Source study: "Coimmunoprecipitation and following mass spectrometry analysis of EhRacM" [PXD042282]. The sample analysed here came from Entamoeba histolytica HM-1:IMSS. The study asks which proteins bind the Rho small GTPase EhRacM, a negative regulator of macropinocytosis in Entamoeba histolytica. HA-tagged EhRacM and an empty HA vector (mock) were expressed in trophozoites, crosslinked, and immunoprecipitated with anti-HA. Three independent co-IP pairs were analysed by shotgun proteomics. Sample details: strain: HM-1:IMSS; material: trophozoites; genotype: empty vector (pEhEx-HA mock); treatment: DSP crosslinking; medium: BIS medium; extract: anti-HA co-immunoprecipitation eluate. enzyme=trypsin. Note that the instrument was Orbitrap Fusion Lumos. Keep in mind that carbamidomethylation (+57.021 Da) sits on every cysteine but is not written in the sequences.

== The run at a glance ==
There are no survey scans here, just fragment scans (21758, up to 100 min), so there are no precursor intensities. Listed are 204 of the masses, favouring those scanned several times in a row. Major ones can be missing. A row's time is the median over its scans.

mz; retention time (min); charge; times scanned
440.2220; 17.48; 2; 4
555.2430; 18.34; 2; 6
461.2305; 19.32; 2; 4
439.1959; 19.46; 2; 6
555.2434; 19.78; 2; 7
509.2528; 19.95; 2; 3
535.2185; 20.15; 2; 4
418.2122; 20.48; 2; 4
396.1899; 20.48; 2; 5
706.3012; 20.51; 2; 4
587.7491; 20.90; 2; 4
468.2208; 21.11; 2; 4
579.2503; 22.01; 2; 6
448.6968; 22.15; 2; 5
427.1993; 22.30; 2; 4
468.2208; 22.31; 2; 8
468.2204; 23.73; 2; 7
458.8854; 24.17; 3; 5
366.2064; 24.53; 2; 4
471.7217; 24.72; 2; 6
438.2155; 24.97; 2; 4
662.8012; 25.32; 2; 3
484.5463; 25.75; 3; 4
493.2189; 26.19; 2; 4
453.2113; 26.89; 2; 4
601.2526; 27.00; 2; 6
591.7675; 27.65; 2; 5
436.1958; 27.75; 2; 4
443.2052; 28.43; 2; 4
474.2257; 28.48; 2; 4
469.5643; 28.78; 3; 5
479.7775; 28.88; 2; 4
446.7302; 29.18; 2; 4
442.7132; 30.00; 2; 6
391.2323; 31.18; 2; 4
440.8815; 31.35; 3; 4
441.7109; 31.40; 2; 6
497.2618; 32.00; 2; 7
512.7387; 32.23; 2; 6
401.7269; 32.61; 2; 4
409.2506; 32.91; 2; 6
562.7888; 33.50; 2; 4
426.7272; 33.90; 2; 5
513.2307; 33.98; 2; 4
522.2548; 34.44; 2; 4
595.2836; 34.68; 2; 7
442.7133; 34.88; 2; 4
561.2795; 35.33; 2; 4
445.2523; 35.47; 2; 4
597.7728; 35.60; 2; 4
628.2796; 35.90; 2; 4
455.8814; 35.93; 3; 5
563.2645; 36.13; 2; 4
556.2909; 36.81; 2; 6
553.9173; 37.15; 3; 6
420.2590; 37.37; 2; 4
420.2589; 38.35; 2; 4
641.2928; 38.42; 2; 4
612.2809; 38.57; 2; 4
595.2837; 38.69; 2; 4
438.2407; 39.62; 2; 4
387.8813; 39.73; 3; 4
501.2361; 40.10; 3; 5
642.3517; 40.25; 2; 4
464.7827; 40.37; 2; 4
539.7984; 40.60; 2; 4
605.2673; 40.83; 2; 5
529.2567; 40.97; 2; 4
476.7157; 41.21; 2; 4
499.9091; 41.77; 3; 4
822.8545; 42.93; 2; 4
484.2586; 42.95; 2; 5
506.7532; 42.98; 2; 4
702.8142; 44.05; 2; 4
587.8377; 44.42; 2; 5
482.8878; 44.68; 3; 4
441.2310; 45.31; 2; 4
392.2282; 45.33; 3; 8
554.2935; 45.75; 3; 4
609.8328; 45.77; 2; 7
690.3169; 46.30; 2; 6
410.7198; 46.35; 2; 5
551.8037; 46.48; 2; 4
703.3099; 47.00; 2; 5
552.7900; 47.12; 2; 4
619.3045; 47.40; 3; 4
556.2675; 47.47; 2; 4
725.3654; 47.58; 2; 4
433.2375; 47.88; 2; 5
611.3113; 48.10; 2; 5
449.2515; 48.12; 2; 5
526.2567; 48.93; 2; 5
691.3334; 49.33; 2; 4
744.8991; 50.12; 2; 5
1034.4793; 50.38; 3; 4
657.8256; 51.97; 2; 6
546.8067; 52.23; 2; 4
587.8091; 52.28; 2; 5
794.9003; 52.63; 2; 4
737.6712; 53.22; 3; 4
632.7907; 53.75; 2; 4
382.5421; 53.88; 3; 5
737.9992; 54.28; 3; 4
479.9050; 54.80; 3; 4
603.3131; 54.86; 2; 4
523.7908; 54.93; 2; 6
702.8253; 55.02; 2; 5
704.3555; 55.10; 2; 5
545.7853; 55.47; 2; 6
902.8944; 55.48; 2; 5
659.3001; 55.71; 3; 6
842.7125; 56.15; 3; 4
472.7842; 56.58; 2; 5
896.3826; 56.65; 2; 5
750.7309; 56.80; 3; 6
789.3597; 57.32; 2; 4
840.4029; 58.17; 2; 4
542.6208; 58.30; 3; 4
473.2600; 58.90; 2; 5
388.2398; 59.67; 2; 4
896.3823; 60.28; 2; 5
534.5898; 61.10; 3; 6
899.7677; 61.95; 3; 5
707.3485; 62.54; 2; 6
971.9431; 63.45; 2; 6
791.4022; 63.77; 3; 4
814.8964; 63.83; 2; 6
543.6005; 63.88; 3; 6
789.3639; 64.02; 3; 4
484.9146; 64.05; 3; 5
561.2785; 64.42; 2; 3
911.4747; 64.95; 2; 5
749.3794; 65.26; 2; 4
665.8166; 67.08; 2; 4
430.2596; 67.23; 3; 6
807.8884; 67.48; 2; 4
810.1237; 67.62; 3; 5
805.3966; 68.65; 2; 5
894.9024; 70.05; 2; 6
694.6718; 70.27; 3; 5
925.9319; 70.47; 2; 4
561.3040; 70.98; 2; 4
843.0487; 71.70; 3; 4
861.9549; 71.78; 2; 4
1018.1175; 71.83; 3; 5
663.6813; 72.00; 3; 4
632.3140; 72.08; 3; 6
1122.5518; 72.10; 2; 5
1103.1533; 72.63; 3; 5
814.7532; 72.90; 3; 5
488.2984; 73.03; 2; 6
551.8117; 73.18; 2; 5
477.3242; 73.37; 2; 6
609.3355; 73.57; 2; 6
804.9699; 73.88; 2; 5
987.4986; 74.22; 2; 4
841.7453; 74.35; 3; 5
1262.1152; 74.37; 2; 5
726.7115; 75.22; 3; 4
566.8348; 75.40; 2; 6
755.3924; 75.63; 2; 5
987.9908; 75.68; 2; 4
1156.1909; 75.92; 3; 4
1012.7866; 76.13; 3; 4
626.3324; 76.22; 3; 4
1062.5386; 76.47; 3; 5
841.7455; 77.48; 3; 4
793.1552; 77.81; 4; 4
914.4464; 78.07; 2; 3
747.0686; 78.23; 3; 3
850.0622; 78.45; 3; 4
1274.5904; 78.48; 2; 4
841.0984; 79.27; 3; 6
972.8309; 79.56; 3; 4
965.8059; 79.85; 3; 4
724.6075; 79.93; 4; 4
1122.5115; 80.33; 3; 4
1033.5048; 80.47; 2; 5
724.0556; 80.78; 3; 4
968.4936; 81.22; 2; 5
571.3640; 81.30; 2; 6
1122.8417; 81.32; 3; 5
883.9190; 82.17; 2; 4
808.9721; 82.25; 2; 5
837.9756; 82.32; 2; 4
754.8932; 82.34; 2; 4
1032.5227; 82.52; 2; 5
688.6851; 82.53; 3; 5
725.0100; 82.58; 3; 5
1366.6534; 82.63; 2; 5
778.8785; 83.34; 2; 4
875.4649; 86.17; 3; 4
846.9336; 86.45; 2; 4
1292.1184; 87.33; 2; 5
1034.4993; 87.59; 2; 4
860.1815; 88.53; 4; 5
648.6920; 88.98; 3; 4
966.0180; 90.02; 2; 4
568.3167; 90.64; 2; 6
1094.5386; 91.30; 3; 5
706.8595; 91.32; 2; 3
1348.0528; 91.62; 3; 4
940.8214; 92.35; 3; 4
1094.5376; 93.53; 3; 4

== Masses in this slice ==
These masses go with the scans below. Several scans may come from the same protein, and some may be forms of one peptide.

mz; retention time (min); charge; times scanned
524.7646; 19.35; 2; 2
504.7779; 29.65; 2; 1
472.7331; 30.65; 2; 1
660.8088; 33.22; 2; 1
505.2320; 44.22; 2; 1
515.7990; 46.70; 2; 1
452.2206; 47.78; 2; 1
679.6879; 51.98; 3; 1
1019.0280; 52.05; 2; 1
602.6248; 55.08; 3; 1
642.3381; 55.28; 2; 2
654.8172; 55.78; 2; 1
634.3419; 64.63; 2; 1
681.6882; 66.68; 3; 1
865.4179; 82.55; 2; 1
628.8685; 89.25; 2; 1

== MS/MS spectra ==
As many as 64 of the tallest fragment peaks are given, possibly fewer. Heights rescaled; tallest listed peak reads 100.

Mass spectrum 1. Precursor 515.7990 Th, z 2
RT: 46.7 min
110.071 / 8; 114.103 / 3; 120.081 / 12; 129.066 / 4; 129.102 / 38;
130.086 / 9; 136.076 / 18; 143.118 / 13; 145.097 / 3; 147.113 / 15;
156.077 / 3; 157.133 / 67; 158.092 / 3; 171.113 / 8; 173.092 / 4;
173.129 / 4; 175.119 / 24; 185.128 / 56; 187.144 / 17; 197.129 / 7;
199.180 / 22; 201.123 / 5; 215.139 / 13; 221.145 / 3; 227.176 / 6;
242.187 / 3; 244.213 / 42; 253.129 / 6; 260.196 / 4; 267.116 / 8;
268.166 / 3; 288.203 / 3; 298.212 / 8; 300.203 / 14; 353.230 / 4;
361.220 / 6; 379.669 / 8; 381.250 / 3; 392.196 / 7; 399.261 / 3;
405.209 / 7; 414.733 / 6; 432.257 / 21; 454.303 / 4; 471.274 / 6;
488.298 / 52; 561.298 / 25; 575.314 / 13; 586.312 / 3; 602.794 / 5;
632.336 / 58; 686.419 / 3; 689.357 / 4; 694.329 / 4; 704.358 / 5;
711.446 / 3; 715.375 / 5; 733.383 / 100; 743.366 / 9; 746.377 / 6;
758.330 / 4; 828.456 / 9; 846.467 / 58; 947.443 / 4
Peak annotations:
175.119: y1 +R
361.220: y3 +SV
432.257: y4 +A
561.298: y5 +E
632.336: y6 +A
733.383: y7 +T
846.467: y8 +L
185.128: b2 +AL
298.212: b3 +L
399.261: b4 +T
158.092: y1-NH3
715.375: y7-H2O
828.456: y8-H2O
414.733: y8-H2O^2+
471.274: y9-H2O^2+
381.250: b4-H2O
157.133: a2
145.097: int TA-CO
173.092: int TA
187.144: int LT-CO
197.129: int LT-H2O
215.139: int LT
Best candidate: ALLTAEASVR
Chance of being right: 99%
Further peaks fit a co-eluting peptide: LLLKENEEGLTER, charge 3, m/z 515.28; its peaks: b2 227.176, y3 405.209, y5 575.314, y6 704.358, y8 947.443

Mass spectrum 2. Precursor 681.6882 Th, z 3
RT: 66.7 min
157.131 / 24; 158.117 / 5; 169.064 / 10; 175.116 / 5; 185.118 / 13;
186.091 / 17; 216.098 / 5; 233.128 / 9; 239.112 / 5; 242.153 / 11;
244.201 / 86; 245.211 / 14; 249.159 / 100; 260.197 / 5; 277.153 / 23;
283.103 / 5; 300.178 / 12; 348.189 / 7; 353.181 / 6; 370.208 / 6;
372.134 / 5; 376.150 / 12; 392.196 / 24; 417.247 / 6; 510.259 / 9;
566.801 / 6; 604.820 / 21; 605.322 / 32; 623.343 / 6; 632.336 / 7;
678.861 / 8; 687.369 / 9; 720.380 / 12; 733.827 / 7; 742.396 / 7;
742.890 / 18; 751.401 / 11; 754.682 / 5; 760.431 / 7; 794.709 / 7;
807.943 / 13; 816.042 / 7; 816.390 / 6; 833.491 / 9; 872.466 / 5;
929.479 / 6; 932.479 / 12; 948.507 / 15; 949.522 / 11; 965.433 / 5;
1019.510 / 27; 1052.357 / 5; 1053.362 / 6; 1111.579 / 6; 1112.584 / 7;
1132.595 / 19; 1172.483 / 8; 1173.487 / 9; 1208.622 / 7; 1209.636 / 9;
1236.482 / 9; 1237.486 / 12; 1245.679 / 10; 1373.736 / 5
Peak annotations:
632.336: y5
760.431: y6 +K
932.479: y8 +GD
1019.510: y9 +S
510.259: y9^2+
1132.595: y10 +L
566.801: y10^2+
1245.679: y11 +L
623.343: y11^2+
1373.736: y12 +Q
687.369: y12^2+
751.401: y13^2+ +Q
807.943: y14^2+ +L
872.466: y15^2+ +E
929.479: y16^2+ +N
1111.579: b10
678.861: y12-NH3^2+
742.396: y13-H2O^2+
742.890: y13-NH3^2+
283.103: b3-NH3
370.208: int LQQ
1112.584: b10 13C
Best candidate: ANNELQQLLSGDKTELNR
Chance of being right: 99%

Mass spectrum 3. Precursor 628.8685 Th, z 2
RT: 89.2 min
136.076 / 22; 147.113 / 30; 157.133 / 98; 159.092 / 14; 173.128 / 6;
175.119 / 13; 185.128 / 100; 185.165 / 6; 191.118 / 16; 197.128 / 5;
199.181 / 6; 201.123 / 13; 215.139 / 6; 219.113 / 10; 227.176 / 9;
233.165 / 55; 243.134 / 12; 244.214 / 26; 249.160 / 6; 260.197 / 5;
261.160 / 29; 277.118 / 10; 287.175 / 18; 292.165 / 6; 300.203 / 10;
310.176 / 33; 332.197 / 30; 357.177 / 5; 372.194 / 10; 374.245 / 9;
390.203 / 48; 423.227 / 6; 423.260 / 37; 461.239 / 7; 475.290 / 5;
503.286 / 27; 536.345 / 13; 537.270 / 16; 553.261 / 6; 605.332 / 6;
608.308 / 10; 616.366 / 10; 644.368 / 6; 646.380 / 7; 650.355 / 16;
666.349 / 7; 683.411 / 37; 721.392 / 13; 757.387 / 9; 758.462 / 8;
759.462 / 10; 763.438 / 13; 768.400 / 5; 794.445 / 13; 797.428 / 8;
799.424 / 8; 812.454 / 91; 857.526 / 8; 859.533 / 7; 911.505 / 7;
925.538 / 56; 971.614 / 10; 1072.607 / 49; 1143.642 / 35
Peak annotations:
147.113: y1 +K
310.176: y2 +Y
423.260: y3 +L
536.345: y4 +L
683.411: y5 +F
812.454: y6 +E
925.538: y7 +I
1072.607: y8 +F
1143.642: y9 +A
185.128: b2 +IA
332.197: b3 +F
721.392: b6 +IEF
292.165: y2-H2O
794.445: y6-H2O
157.133: a2
191.118: int AF-CO
199.181: int LL-CO
215.139: int IE-CO
219.113: int AF
227.176: int LL
233.165: int FI-CO
243.134: int IE
261.160: int FI
277.118: int EF
372.194: int FIE-H2O
374.245: int FLL
390.203: int FIE
461.239: int AFIE
503.286: int IEFL
537.270: int FIEF
136.076: imm. Y
Best candidate: IAFIEFLLYK
Chance of being right: 99%

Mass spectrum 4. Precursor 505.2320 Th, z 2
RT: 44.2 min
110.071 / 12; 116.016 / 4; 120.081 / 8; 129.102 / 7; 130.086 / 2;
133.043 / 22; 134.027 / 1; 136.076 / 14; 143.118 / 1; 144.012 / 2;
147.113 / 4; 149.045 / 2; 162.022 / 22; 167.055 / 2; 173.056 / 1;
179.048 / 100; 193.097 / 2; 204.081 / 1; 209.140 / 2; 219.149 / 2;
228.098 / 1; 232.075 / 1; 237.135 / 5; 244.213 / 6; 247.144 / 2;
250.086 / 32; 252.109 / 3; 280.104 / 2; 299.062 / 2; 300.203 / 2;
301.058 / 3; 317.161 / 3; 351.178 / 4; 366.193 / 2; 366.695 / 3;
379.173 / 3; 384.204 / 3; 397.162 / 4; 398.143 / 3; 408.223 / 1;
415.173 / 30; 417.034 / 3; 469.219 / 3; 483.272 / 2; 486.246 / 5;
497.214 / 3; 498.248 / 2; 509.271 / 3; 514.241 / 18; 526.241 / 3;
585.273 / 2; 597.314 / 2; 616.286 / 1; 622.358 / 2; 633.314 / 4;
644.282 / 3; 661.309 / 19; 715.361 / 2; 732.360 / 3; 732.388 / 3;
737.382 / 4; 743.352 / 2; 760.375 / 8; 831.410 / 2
Peak annotations:
179.048: y1 +C
250.086: y2 +A
415.173: b3 +YNH
514.241: b4 +V
661.309: b5 +F
760.375: b6 +V
831.410: b7 +A
232.075: y2-H2O
397.162: b3-H2O
398.143: b3-NH3
497.214: b4-NH3
644.282: b5-NH3
743.352: b6-NH3
486.246: a4
633.314: a5
732.388: a6
209.140: int HV-CO
219.149: int VF-CO
237.135: int HV
247.144: int VF
252.109: int NH
351.178: int NHV
384.204: int HVF
483.272: int HVFV
498.248: int NHVF
110.071: imm. H
120.081: imm. F
133.043: imm. C(cam)
136.076: imm. Y
Best candidate: YNHVFVAC
Chance of being right: 99%

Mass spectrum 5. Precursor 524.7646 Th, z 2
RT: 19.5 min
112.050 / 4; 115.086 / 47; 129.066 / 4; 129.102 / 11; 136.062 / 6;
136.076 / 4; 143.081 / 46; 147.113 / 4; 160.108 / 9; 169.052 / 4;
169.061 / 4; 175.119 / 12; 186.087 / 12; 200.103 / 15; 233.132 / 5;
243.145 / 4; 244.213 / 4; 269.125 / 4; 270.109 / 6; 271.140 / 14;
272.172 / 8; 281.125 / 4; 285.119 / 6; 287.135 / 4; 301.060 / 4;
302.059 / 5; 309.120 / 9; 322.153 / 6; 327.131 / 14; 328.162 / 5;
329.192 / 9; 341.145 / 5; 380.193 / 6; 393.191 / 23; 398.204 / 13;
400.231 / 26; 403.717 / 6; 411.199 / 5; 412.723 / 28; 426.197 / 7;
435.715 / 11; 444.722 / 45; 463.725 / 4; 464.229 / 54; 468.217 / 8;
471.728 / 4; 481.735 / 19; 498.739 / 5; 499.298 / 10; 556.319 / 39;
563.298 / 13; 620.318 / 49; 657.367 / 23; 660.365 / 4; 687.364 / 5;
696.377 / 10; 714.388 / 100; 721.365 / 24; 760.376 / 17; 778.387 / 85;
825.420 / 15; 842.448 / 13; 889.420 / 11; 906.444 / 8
Peak annotations:
175.119: y1 +R
322.153: y2 +M[+15.9949]
393.191: y3 +A
464.229: y4 +A
563.298: y5 +V
620.318: y6 +G
721.365: y7 +T
778.387: y8 +G
906.444: y9 +Q
143.081: b2 +AA
271.140: b3 +Q
328.162: b4 +G
329.192: y3-CH4SO
400.231: y4-CH4SO
499.298: y5-CH4SO
556.319: y6-CH4SO
657.367: y7-CH4SO
714.388: y8-CH4SO
760.376: y8-H2O
842.448: y9-CH4SO
889.420: y9-NH3
444.722: y9-H2O^2+
411.199: b5-H2O
468.217: b6-H2O
115.086: a2
243.145: a3
186.087: int QG
200.103: int AQ
269.125: int QGT-H2O
287.135: int QGT
Best candidate: AAQGTGVAAM[+15.9949]R
Chance of being right: 99%

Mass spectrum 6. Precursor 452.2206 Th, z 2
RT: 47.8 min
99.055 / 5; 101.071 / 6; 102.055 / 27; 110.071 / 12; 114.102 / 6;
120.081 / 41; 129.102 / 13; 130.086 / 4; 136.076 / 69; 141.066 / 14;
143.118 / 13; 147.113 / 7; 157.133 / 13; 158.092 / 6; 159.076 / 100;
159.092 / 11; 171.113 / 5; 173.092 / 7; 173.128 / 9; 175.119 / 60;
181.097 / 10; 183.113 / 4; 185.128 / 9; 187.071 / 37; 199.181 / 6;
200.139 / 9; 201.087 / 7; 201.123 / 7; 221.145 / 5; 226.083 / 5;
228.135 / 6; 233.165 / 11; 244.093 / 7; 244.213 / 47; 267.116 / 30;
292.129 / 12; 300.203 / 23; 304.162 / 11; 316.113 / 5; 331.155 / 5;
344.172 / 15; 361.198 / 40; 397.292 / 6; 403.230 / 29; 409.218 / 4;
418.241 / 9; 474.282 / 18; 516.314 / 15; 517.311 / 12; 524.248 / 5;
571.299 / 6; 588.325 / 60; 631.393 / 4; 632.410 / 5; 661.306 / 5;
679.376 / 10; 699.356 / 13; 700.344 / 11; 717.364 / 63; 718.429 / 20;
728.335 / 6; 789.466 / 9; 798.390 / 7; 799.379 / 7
Peak annotations:
175.119: y1 +R
361.198: y2 +W
474.282: y3 +I
588.325: y4 +N
717.364: y5 +E
187.071: b2 +DA
316.113: b3 +E
158.092: y1-NH3
344.172: y2-NH3
571.299: y4-NH3
699.356: y5-H2O
700.344: y5-NH3
159.076: a2
173.092: int AE-CO
200.139: int NI-CO
201.087: int AE
226.083: int EN-H2O
228.135: int NI
244.093: int EN
102.055: imm. E
159.092: imm. W
Best candidate: DAENIWR
Chance of being right: 99%

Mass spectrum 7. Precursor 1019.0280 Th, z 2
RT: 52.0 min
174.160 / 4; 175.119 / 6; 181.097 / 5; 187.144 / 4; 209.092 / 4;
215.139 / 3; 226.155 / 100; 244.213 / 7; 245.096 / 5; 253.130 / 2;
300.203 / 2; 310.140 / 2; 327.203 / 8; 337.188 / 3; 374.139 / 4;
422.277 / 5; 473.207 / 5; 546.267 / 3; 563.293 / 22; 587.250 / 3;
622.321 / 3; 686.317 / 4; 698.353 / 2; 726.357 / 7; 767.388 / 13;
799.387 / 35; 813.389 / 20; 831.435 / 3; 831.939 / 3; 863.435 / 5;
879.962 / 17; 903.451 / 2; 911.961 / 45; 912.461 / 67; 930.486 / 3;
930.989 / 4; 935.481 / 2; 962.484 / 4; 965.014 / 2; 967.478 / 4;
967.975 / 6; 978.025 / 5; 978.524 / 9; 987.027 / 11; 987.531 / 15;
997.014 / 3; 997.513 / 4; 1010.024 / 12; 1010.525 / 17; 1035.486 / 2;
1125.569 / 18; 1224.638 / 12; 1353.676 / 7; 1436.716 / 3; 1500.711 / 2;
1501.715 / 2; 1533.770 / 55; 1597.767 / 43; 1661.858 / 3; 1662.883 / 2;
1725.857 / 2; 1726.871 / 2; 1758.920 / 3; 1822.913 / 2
Peak annotations:
175.119: y1 +R
563.293: y4 +PYQ
726.357: y5 +Y
813.389: y6 +S
912.461: y7 +V
1125.569: y9 +NV
1224.638: y10 +V
1353.676: y11 +E
1500.711: y12 +M[+15.9949]
1597.767: y13 +P
799.387: y13^2+
1725.857: y14 +K
863.435: y14^2+
1822.913: y15 +P
911.961: y15^2+
962.484: y16^2+ +T
215.139: b2 +LT
546.267: y4-NH3
1436.716: y12-CH4SO
1533.770: y13-CH4SO
767.388: y13-CH4SO^2+
1661.858: y14-CH4SO
831.435: y14-CH4SO^2+
1758.920: y15-CH4SO
879.962: y15-CH4SO^2+
903.451: y15-NH3^2+
930.486: y16-CH4SO^2+
422.277: b4-H2O
187.144: a2
987.027: prec-CH4SO^2+
1010.024: prec-H2O^2+
226.155: int PK
245.096: int PM[+15.9949]
327.203: int TPK
374.139: int PM[+15.9949]E
473.207: int PM[+15.9949]EV
587.250: int PM[+15.9949]EVN
686.317: int PM[+15.9949]EVNV
698.353: int PKPM[+15.9949]EV
831.939: y14-CH4SO^2+ 13C
930.989: y16-CH4SO^2+ 13C
987.531: prec-CH4SO^2+ 13C
1010.525: prec-H2O^2+ 13C
1501.715: y12 13C
1726.871: y14 13C
Best candidate: LTPKPM[+15.9949]EVNVVSYPYQR
Chance of being right: 99%

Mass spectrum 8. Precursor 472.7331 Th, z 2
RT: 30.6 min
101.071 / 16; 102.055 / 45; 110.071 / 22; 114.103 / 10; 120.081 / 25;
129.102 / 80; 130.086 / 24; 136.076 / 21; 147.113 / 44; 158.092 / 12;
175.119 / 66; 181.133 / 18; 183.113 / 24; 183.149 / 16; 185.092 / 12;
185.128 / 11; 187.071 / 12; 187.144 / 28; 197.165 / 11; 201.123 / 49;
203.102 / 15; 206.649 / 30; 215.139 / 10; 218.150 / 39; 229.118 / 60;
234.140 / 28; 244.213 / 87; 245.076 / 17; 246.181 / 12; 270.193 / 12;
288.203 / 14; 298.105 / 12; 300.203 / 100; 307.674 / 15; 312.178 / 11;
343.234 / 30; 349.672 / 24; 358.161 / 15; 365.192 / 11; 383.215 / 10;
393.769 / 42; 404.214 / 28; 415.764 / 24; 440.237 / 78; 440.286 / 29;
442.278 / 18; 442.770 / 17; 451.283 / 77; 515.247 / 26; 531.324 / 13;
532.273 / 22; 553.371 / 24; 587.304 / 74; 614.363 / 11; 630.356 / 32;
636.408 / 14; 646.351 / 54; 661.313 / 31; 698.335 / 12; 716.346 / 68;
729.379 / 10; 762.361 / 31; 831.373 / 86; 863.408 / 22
Peak annotations:
175.119: y1 +R
312.178: y2 +H
383.215: y3 +A
440.237: y4 +G
587.304: y5 +F
716.346: y6 +E
831.373: y7 +D
229.118: b2 +LD
358.161: b3 +E
158.092: y1-NH3
698.335: y6-H2O
349.672: y6-H2O^2+
201.123: a2
102.055: imm. E
110.071: imm. H
120.081: imm. F
Best candidate: LDEFGAHR
Chance of being right: 99%
Further peaks fit a co-eluting peptide: KITPITTEQGEAK, charge 3, m/z 472.60; its peaks: y1 147.113, y2 218.150, b3 343.234, y4 404.214, b4 440.286, y5 532.273, b5 553.371, y6 661.313, y7 762.361, y8 863.408

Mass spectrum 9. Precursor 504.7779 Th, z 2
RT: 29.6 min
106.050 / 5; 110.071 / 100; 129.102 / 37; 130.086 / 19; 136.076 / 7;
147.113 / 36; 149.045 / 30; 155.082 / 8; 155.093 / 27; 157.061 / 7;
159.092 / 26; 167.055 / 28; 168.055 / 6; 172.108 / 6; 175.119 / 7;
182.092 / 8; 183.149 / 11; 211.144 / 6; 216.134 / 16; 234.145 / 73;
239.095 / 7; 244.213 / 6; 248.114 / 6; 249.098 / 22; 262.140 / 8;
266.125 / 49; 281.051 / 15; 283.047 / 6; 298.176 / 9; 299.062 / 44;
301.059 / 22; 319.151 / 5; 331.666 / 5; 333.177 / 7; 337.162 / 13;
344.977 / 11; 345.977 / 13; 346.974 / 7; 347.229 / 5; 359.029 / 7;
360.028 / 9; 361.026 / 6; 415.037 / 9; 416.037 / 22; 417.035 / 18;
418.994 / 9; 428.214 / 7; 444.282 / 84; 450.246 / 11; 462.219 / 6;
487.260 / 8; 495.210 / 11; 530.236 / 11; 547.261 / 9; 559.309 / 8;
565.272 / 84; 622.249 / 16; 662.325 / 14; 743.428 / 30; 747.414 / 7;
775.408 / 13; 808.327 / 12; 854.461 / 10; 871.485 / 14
Peak annotations:
147.113: y1 +K
234.145: y2 +S
347.229: y3 +I
444.282: y4 +P
559.309: y5 +D
743.428: y7 +AI
871.485: y8 +Q
266.125: b2 +HQ
337.162: b3 +A
450.246: b4 +I
565.272: b5 +D
662.325: b6 +P
331.666: b6^2+
775.408: b7 +I
129.102: y1-H2O
130.086: y1-NH3
216.134: y2-H2O
854.461: y8-NH3
248.114: b2-H2O
249.098: b2-NH3
319.151: b3-H2O
547.261: b5-H2O
747.414: a7
183.149: int PI-CO
211.144: int PI
298.176: int PIS
428.214: int QAID
110.071: imm. H
Best candidate: HQAIDPISK
Chance of being right: 99%

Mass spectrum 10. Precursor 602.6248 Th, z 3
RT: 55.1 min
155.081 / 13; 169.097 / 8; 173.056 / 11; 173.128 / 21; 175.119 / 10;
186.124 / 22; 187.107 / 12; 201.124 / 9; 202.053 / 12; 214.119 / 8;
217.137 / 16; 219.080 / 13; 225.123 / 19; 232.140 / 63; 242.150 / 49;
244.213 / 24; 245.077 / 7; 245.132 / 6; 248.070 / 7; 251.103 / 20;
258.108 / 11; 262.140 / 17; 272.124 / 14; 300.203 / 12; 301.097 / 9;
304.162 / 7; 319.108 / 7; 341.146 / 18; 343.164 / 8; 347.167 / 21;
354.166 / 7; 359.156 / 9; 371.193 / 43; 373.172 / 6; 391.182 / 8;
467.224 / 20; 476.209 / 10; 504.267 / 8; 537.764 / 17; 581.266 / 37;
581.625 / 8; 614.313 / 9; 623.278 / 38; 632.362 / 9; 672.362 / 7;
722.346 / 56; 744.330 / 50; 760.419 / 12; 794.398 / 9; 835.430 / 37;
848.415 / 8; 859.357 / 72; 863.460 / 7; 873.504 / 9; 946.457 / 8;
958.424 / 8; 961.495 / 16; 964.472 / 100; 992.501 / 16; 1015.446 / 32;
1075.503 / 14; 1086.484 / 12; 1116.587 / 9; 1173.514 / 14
Peak annotations:
262.140: y2 +DK
391.182: y3 +E
504.267: y4 +I
632.362: y5 +K
760.419: y6 +Q
873.504: y7 +I
1116.587: y9 +NE
672.362: y11^2+ +VQ
794.398: y13^2+ +ED
219.080: b2 +AM[+15.9949]
373.172: y3-H2O
614.313: y10-NH3^2+
155.081: b2-CH4SO
Best candidate: AM[+15.9949]EDVQNEIQKIEDK
Chance of being right: 90%
Further peaks fit a co-eluting peptide: GDVSICSAGVDYNYRE, charge 3, m/z 602.27; its peaks: b2 173.056, b3 272.124, y2 304.162, b4 359.156, y3 467.224, y4 581.266, y5 744.330, y6 859.357, y7 958.424, y8 1015.446, y9 1086.484, y10 1173.514

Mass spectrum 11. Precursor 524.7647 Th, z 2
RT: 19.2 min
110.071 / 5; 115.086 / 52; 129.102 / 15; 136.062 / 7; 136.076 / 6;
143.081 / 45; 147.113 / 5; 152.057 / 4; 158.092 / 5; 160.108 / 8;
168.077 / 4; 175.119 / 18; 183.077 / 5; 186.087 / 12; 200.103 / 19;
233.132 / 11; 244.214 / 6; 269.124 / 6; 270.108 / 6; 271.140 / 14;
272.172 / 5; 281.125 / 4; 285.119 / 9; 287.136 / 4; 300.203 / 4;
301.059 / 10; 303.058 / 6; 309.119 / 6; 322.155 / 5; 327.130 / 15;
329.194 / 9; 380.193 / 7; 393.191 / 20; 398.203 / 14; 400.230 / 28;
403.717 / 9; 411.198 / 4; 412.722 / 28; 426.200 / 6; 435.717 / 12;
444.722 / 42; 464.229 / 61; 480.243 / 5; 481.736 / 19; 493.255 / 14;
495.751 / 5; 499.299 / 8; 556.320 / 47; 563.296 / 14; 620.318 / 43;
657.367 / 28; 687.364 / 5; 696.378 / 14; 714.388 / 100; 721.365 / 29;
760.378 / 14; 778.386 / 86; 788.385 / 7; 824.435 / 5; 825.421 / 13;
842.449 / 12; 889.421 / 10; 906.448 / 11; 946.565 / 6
The same precursor as scan 5 and at about the same time. Recurring here: that scan's y2, y3, y4, y5, y6, y7, y8 and y9.
Peak annotations:
175.119: y1 +R
322.155: y2 +M[+15.9949]
393.191: y3 +A
464.229: y4 +A
563.296: y5 +V
620.318: y6 +G
721.365: y7 +T
778.386: y8 +G
906.448: y9 +Q
143.081: b2 +AA
271.140: b3 +Q
158.092: y1-NH3
329.194: y3-CH4SO
400.230: y4-CH4SO
499.299: y5-CH4SO
556.320: y6-CH4SO
657.367: y7-CH4SO
714.388: y8-CH4SO
760.378: y8-H2O
842.449: y9-CH4SO
889.421: y9-NH3
444.722: y9-H2O^2+
480.243: y10-H2O^2+
411.198: b5-H2O
115.086: a2
186.087: int QG
200.103: int AQ
269.124: int QGT-H2O
287.136: int QGT
Best candidate: AAQGTGVAAM[+15.9949]R
Chance of being right: 99%

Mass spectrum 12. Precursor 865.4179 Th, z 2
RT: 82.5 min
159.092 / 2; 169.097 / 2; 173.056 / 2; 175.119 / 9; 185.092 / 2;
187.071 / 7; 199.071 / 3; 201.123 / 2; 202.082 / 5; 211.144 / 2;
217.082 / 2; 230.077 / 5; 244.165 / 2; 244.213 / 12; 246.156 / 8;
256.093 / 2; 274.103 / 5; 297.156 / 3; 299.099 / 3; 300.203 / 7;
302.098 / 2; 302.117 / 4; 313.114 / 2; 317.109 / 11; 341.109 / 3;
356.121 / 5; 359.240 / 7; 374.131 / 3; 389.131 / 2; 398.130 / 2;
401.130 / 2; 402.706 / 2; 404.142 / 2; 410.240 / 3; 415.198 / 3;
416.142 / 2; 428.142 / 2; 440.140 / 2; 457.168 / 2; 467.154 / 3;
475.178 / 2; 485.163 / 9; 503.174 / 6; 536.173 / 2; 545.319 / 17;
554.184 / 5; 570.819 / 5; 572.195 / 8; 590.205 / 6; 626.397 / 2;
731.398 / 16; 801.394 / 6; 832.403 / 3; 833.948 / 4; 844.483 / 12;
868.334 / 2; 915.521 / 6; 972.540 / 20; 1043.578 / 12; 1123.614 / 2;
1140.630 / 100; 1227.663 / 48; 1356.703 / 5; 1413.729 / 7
Peak annotations:
175.119: y1 +R
246.156: y2 +A
359.240: y3 +L
545.319: y4 +W
731.398: y5 +W
844.483: y6 +L
915.521: y7 +A
972.540: y8 +G
1043.578: y9 +A
1140.630: y10 +P
570.819: y10^2+
1227.663: y11 +S
1356.703: y12 +E
1413.729: y13 +G
202.082: b3 +SGG
317.109: b4 +D
374.131: b5 +G
503.174: b6 +E
590.205: b7 +S
1123.614: y10-NH3
299.099: b4-H2O
356.121: b5-H2O
485.163: b6-H2O
572.195: b7-H2O
475.178: a6
169.097: int PA
173.056: int GD
185.092: int SP
187.071: int GE
199.071: int ES-H2O
217.082: int ES
230.077: int GGD
256.093: int GES-H2O
274.103: int GES
297.156: int PAGA
302.098: int DGE
389.131: int DGES
410.240: int PAGAL
159.092: imm. W
Best candidate: SGGDGESPAGALWWLAR
Chance of being right: 99%

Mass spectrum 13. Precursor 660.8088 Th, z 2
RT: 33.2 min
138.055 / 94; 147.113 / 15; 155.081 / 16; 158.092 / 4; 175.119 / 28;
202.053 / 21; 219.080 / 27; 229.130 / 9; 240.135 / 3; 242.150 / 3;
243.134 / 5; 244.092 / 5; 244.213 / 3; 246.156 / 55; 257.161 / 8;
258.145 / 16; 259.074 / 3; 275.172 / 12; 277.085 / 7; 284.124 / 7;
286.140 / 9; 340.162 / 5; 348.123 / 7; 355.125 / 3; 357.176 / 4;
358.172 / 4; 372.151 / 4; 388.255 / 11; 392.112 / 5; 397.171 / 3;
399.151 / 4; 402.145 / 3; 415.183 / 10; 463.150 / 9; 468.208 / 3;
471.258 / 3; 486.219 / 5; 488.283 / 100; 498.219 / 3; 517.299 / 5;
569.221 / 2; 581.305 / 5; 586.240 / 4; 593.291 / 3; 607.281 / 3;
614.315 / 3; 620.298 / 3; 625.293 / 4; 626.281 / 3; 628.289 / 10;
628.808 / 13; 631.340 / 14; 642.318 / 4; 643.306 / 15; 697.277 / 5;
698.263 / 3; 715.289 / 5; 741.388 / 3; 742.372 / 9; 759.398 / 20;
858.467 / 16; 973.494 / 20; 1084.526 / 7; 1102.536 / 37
Compared with scan 10, this peptide measures about 485.25 Da lighter. Recurring here: scan 10's b2. Shifted by that mass: scan 10's y5 to 147.113 (y1 here), y6 to 275.172 (y2 here), y7 to 388.255 (y3 here), y9 to 631.340 (y5 here).
Peak annotations:
147.113: y1 +K
275.172: y2 +Q
388.255: y3 +I
517.299: y4 +E
631.340: y5 +N
759.398: y6 +Q
858.467: y7 +V
973.494: y8 +D
1102.536: y9 +E
625.293: y10^2+ +M[+15.9949]
219.080: b2 +AM[+15.9949]
348.123: b3 +E
463.150: b4 +D
257.161: y2-H2O
258.145: y2-NH3
614.315: y5-NH3
741.388: y6-H2O
742.372: y6-NH3
1084.526: y9-H2O
593.291: y10-CH4SO^2+
155.081: b2-CH4SO
284.124: b3-CH4SO
399.151: b4-CH4SO
498.219: b5-CH4SO
626.281: b6-CH4SO
628.808: prec-CH4SO^2+
357.176: int NEI
372.151: int QNE
392.112: int M[+15.9949]ED
Best candidate: AM[+15.9949]EDVQNEIQK
Chance of being right: 99%

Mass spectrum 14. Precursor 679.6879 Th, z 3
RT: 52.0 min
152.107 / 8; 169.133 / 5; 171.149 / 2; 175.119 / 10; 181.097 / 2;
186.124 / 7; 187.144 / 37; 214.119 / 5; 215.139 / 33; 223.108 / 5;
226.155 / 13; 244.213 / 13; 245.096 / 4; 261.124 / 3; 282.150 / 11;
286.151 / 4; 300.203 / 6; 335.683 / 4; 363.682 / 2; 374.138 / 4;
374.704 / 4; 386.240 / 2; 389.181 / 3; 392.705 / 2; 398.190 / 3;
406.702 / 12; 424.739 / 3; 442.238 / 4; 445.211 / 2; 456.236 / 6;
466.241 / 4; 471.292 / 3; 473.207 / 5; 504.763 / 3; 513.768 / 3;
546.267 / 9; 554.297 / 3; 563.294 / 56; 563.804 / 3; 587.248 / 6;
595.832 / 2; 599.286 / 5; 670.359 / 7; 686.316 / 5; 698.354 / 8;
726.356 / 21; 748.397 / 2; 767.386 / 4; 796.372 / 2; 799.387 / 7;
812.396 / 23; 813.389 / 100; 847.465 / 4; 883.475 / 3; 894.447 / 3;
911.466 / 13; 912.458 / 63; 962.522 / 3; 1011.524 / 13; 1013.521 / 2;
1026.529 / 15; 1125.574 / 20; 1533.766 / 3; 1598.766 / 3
Same neutral mass as scan 7, in a different charge state and at about the same time. Shared peaks include scan 7's b2, y1, y4, y5, y6, y7, y9 and y13^2+.
Peak annotations:
175.119: y1 +R
466.241: y3 +YQ
563.294: y4 +P
282.150: y4^2+
726.356: y5 +Y
363.682: y5^2+
813.389: y6 +S
912.458: y7 +V
1011.524: y8 +V
1125.574: y9 +N
799.387: y13^2+
215.139: b2 +LT
1026.529: b9
513.768: b9^2+
286.151: y2-NH3
546.267: y4-NH3
398.190: y6-H2O^2+
894.447: y7-H2O
1533.766: y13-CH4SO
767.386: y13-CH4SO^2+
504.763: b9-H2O^2+
554.297: b10-H2O^2+
187.144: a2
186.124: int VN-CO
214.119: int VN
226.155: int PK
245.096: int PM[+15.9949]
261.124: int YP
374.138: int PM[+15.9949]E
389.181: int PYQ
473.207: int PM[+15.9949]EV
587.248: int PM[+15.9949]EVN
599.286: int PKPM[+15.9949]E
686.316: int PM[+15.9949]EVNV
698.354: int PKPM[+15.9949]EV
Best candidate: LTPKPM[+15.9949]EVNVVSYPYQR
Chance of being right: 99%

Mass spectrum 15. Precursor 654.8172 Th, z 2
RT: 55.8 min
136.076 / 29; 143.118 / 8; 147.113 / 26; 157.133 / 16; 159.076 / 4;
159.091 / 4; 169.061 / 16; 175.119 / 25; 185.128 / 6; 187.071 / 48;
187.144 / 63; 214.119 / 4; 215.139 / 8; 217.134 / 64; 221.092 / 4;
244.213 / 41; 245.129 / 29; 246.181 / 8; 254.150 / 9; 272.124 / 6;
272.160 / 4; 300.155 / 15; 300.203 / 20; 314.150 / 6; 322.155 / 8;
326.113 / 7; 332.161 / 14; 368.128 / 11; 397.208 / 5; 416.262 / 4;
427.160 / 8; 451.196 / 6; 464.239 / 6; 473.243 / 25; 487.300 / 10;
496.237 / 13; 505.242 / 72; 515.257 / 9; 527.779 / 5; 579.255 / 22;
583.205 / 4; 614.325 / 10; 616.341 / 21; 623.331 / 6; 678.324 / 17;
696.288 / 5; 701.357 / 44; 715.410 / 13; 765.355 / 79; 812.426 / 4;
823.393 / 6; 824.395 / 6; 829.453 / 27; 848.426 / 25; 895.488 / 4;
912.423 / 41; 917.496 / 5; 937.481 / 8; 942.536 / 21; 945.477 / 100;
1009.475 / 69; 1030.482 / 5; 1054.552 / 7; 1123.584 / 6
Peak annotations:
175.119: y1 +R
322.155: y2 +M[+15.9949]
451.196: y3 +E
579.255: y4 +Q
678.324: y5 +V
765.355: y6 +S
912.423: y7 +F
1009.475: y8 +P
505.242: y8^2+
187.071: b2 +EG
300.155: b3 +I
397.208: b4 +P
515.257: y4-CH4SO
614.325: y5-CH4SO
701.357: y6-CH4SO
848.426: y7-CH4SO
945.477: y8-CH4SO
473.243: y8-CH4SO^2+
496.237: y8-H2O^2+
169.061: b2-H2O
159.076: a2
272.160: a3
314.150: int PFS-H2O
332.161: int PFS
Best candidate: EGIPFSVQEM[+15.9949]R
Chance of being right: 99%
Further peaks fit a co-eluting peptide: YGM[+15.9949]LNVEAGIAR, charge 2, m/z 655.33; its peaks: b2 221.092, b3 368.128, y4 416.262, y5 487.300, y6 616.341, y7 715.410, y8 829.453, y9 942.536

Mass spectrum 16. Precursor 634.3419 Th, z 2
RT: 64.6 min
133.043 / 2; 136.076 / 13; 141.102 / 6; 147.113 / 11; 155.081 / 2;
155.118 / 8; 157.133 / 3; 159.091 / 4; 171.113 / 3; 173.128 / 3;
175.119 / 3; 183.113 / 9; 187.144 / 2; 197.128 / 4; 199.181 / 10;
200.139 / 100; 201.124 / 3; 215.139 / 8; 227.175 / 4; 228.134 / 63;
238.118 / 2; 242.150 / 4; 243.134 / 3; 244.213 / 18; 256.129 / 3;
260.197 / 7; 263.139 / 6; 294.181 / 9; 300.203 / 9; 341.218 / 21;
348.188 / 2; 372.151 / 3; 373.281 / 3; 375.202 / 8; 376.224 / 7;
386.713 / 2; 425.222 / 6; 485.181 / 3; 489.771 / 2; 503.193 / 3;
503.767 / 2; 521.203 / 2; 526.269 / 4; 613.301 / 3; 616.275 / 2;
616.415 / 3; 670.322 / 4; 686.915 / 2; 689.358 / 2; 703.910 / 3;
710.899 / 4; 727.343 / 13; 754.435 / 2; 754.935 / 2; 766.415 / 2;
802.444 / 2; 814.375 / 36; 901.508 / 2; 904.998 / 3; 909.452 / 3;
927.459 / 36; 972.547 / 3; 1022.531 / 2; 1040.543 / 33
Peak annotations:
147.113: y1 +K
294.181: y2 +F
425.222: y3 +M
526.269: y4 +T
613.301: y5 +S
670.322: y6 +G
727.343: y7 +G
814.375: y8 +S
927.459: y9 +L
1040.543: y10 +I
228.134: b2 +NI
341.218: b3 +I
909.452: y9-H2O
1022.531: y10-H2O
200.139: a2
173.128: int LS-CO
183.113: int LS-H2O
199.181: int II-CO
201.124: int LS
227.175: int II
Best candidate: NIILSGGSTMFK
Chance of being right: 99%

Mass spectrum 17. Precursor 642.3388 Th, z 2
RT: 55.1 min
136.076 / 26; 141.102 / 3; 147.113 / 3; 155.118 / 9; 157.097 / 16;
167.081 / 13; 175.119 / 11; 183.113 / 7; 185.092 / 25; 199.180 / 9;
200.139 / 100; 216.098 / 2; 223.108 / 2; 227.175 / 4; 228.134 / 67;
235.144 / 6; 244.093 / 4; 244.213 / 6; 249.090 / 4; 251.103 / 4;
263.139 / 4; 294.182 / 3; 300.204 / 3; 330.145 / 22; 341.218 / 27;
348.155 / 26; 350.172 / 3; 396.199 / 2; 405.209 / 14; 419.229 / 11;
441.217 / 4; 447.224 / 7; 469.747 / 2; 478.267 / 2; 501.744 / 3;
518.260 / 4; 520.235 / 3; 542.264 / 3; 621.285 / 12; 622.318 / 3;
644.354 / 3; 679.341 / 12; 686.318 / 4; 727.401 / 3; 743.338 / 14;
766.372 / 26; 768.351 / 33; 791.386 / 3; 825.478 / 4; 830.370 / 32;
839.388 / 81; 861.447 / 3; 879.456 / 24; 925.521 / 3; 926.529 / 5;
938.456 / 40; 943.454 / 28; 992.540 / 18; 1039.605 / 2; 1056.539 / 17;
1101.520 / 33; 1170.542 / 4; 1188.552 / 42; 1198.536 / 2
Compared with scan 16, the neutral mass is about 15.99 Da heavier. The peaks in common include that scan's b2, b3, y1 and y2. Shifted by that mass: scan 16's y3 to 441.217, y4 to 542.264, y6 to 686.318, y7 to 743.338, y8 to 830.370.
Peak annotations:
147.113: y1 +K
294.182: y2 +F
441.217: y3 +M[+15.9949]
542.264: y4 +T
686.318: y6 +GS
743.338: y7 +G
830.370: y8 +S
943.454: y9 +L
1056.539: y10 +I
228.134: b2 +NI
341.218: b3 +I
478.267: y4-CH4SO
622.318: y6-CH4SO
679.341: y7-CH4SO
766.372: y8-CH4SO
879.456: y9-CH4SO
992.540: y10-CH4SO
200.139: a2
Best candidate: NIILSGGSTM[+15.9949]FK
Chance of being right: 99%

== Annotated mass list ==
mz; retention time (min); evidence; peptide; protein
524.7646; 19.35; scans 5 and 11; AAQGTGVAAM[+15.9949]R; Calcium-regulated actin-bundling protein C-terminal domain-containing protein (C4M711)
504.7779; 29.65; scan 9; HQAIDPISK; Actin-related protein 3, putative (C4LWT9)
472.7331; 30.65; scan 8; LDEFGAHR; Calcium-regulated actin-bundling protein C-terminal domain-containing protein (C4M711)
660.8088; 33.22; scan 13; AM[+15.9949]EDVQNEIQK; Calcium-regulated actin-bundling protein C-terminal domain-containing protein (C4M711)
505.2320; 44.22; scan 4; YNHVFVAC; Actin-related protein 3, putative (C4LWT9)
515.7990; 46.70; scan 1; ALLTAEASVR; Calcium-regulated actin-bundling protein C-terminal domain-containing protein (C4M711)
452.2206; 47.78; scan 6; DAENIWR; Calcium-regulated actin-bundling protein C-terminal domain-containing protein (C4M711)
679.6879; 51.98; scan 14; LTPKPM[+15.9949]EVNVVSYPYQR; Actin-related protein 3, putative (C4LWT9)
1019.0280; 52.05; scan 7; LTPKPM[+15.9949]EVNVVSYPYQR; Actin-related protein 3, putative (C4LWT9)
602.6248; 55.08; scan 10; AM[+15.9949]EDVQNEIQKIEDK; Calcium-regulated actin-bundling protein C-terminal domain-containing protein (C4M711)
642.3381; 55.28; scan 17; NIILSGGSTM[+15.9949]FK; Actin-related protein 3, putative (C4LWT9)
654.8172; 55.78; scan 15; EGIPFSVQEM[+15.9949]R; Calcium-regulated actin-bundling protein C-terminal domain-containing protein (C4M711)
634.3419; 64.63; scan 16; NIILSGGSTMFK; Actin-related protein 3, putative (C4LWT9)
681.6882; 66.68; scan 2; ANNELQQLLSGDKTELNR; Calcium-regulated actin-bundling protein C-terminal domain-containing protein (C4M711)
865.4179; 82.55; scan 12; SGGDGESPAGALWWLAR; Calcium-regulated actin-bundling protein C-terminal domain-containing protein (C4M711)
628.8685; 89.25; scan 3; IAFIEFLLYK; Calcium-regulated actin-bundling protein C-terminal domain-containing protein (C4M711)

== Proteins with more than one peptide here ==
- Scans 1, 2, 3, 5, 6, 8, 10, 11, 12, 13 and 15: 10 peptides of Calcium-regulated actin-bundling protein C-terminal domain-containing protein (EHI_189930, C4M711). These scans cover residues 29-35, 54-61, 66-76, 89-98, 123-137, 145-183 and 188-204 of its 222 residues.
- Scans 4, 7, 9, 14, 16 and 17: 4 peptides of Actin-related protein 3, putative (EHI_198930, C4LWT9). These scans cover residues 255-263, 317-328, 357-373 and 409-416 of its 416 residues.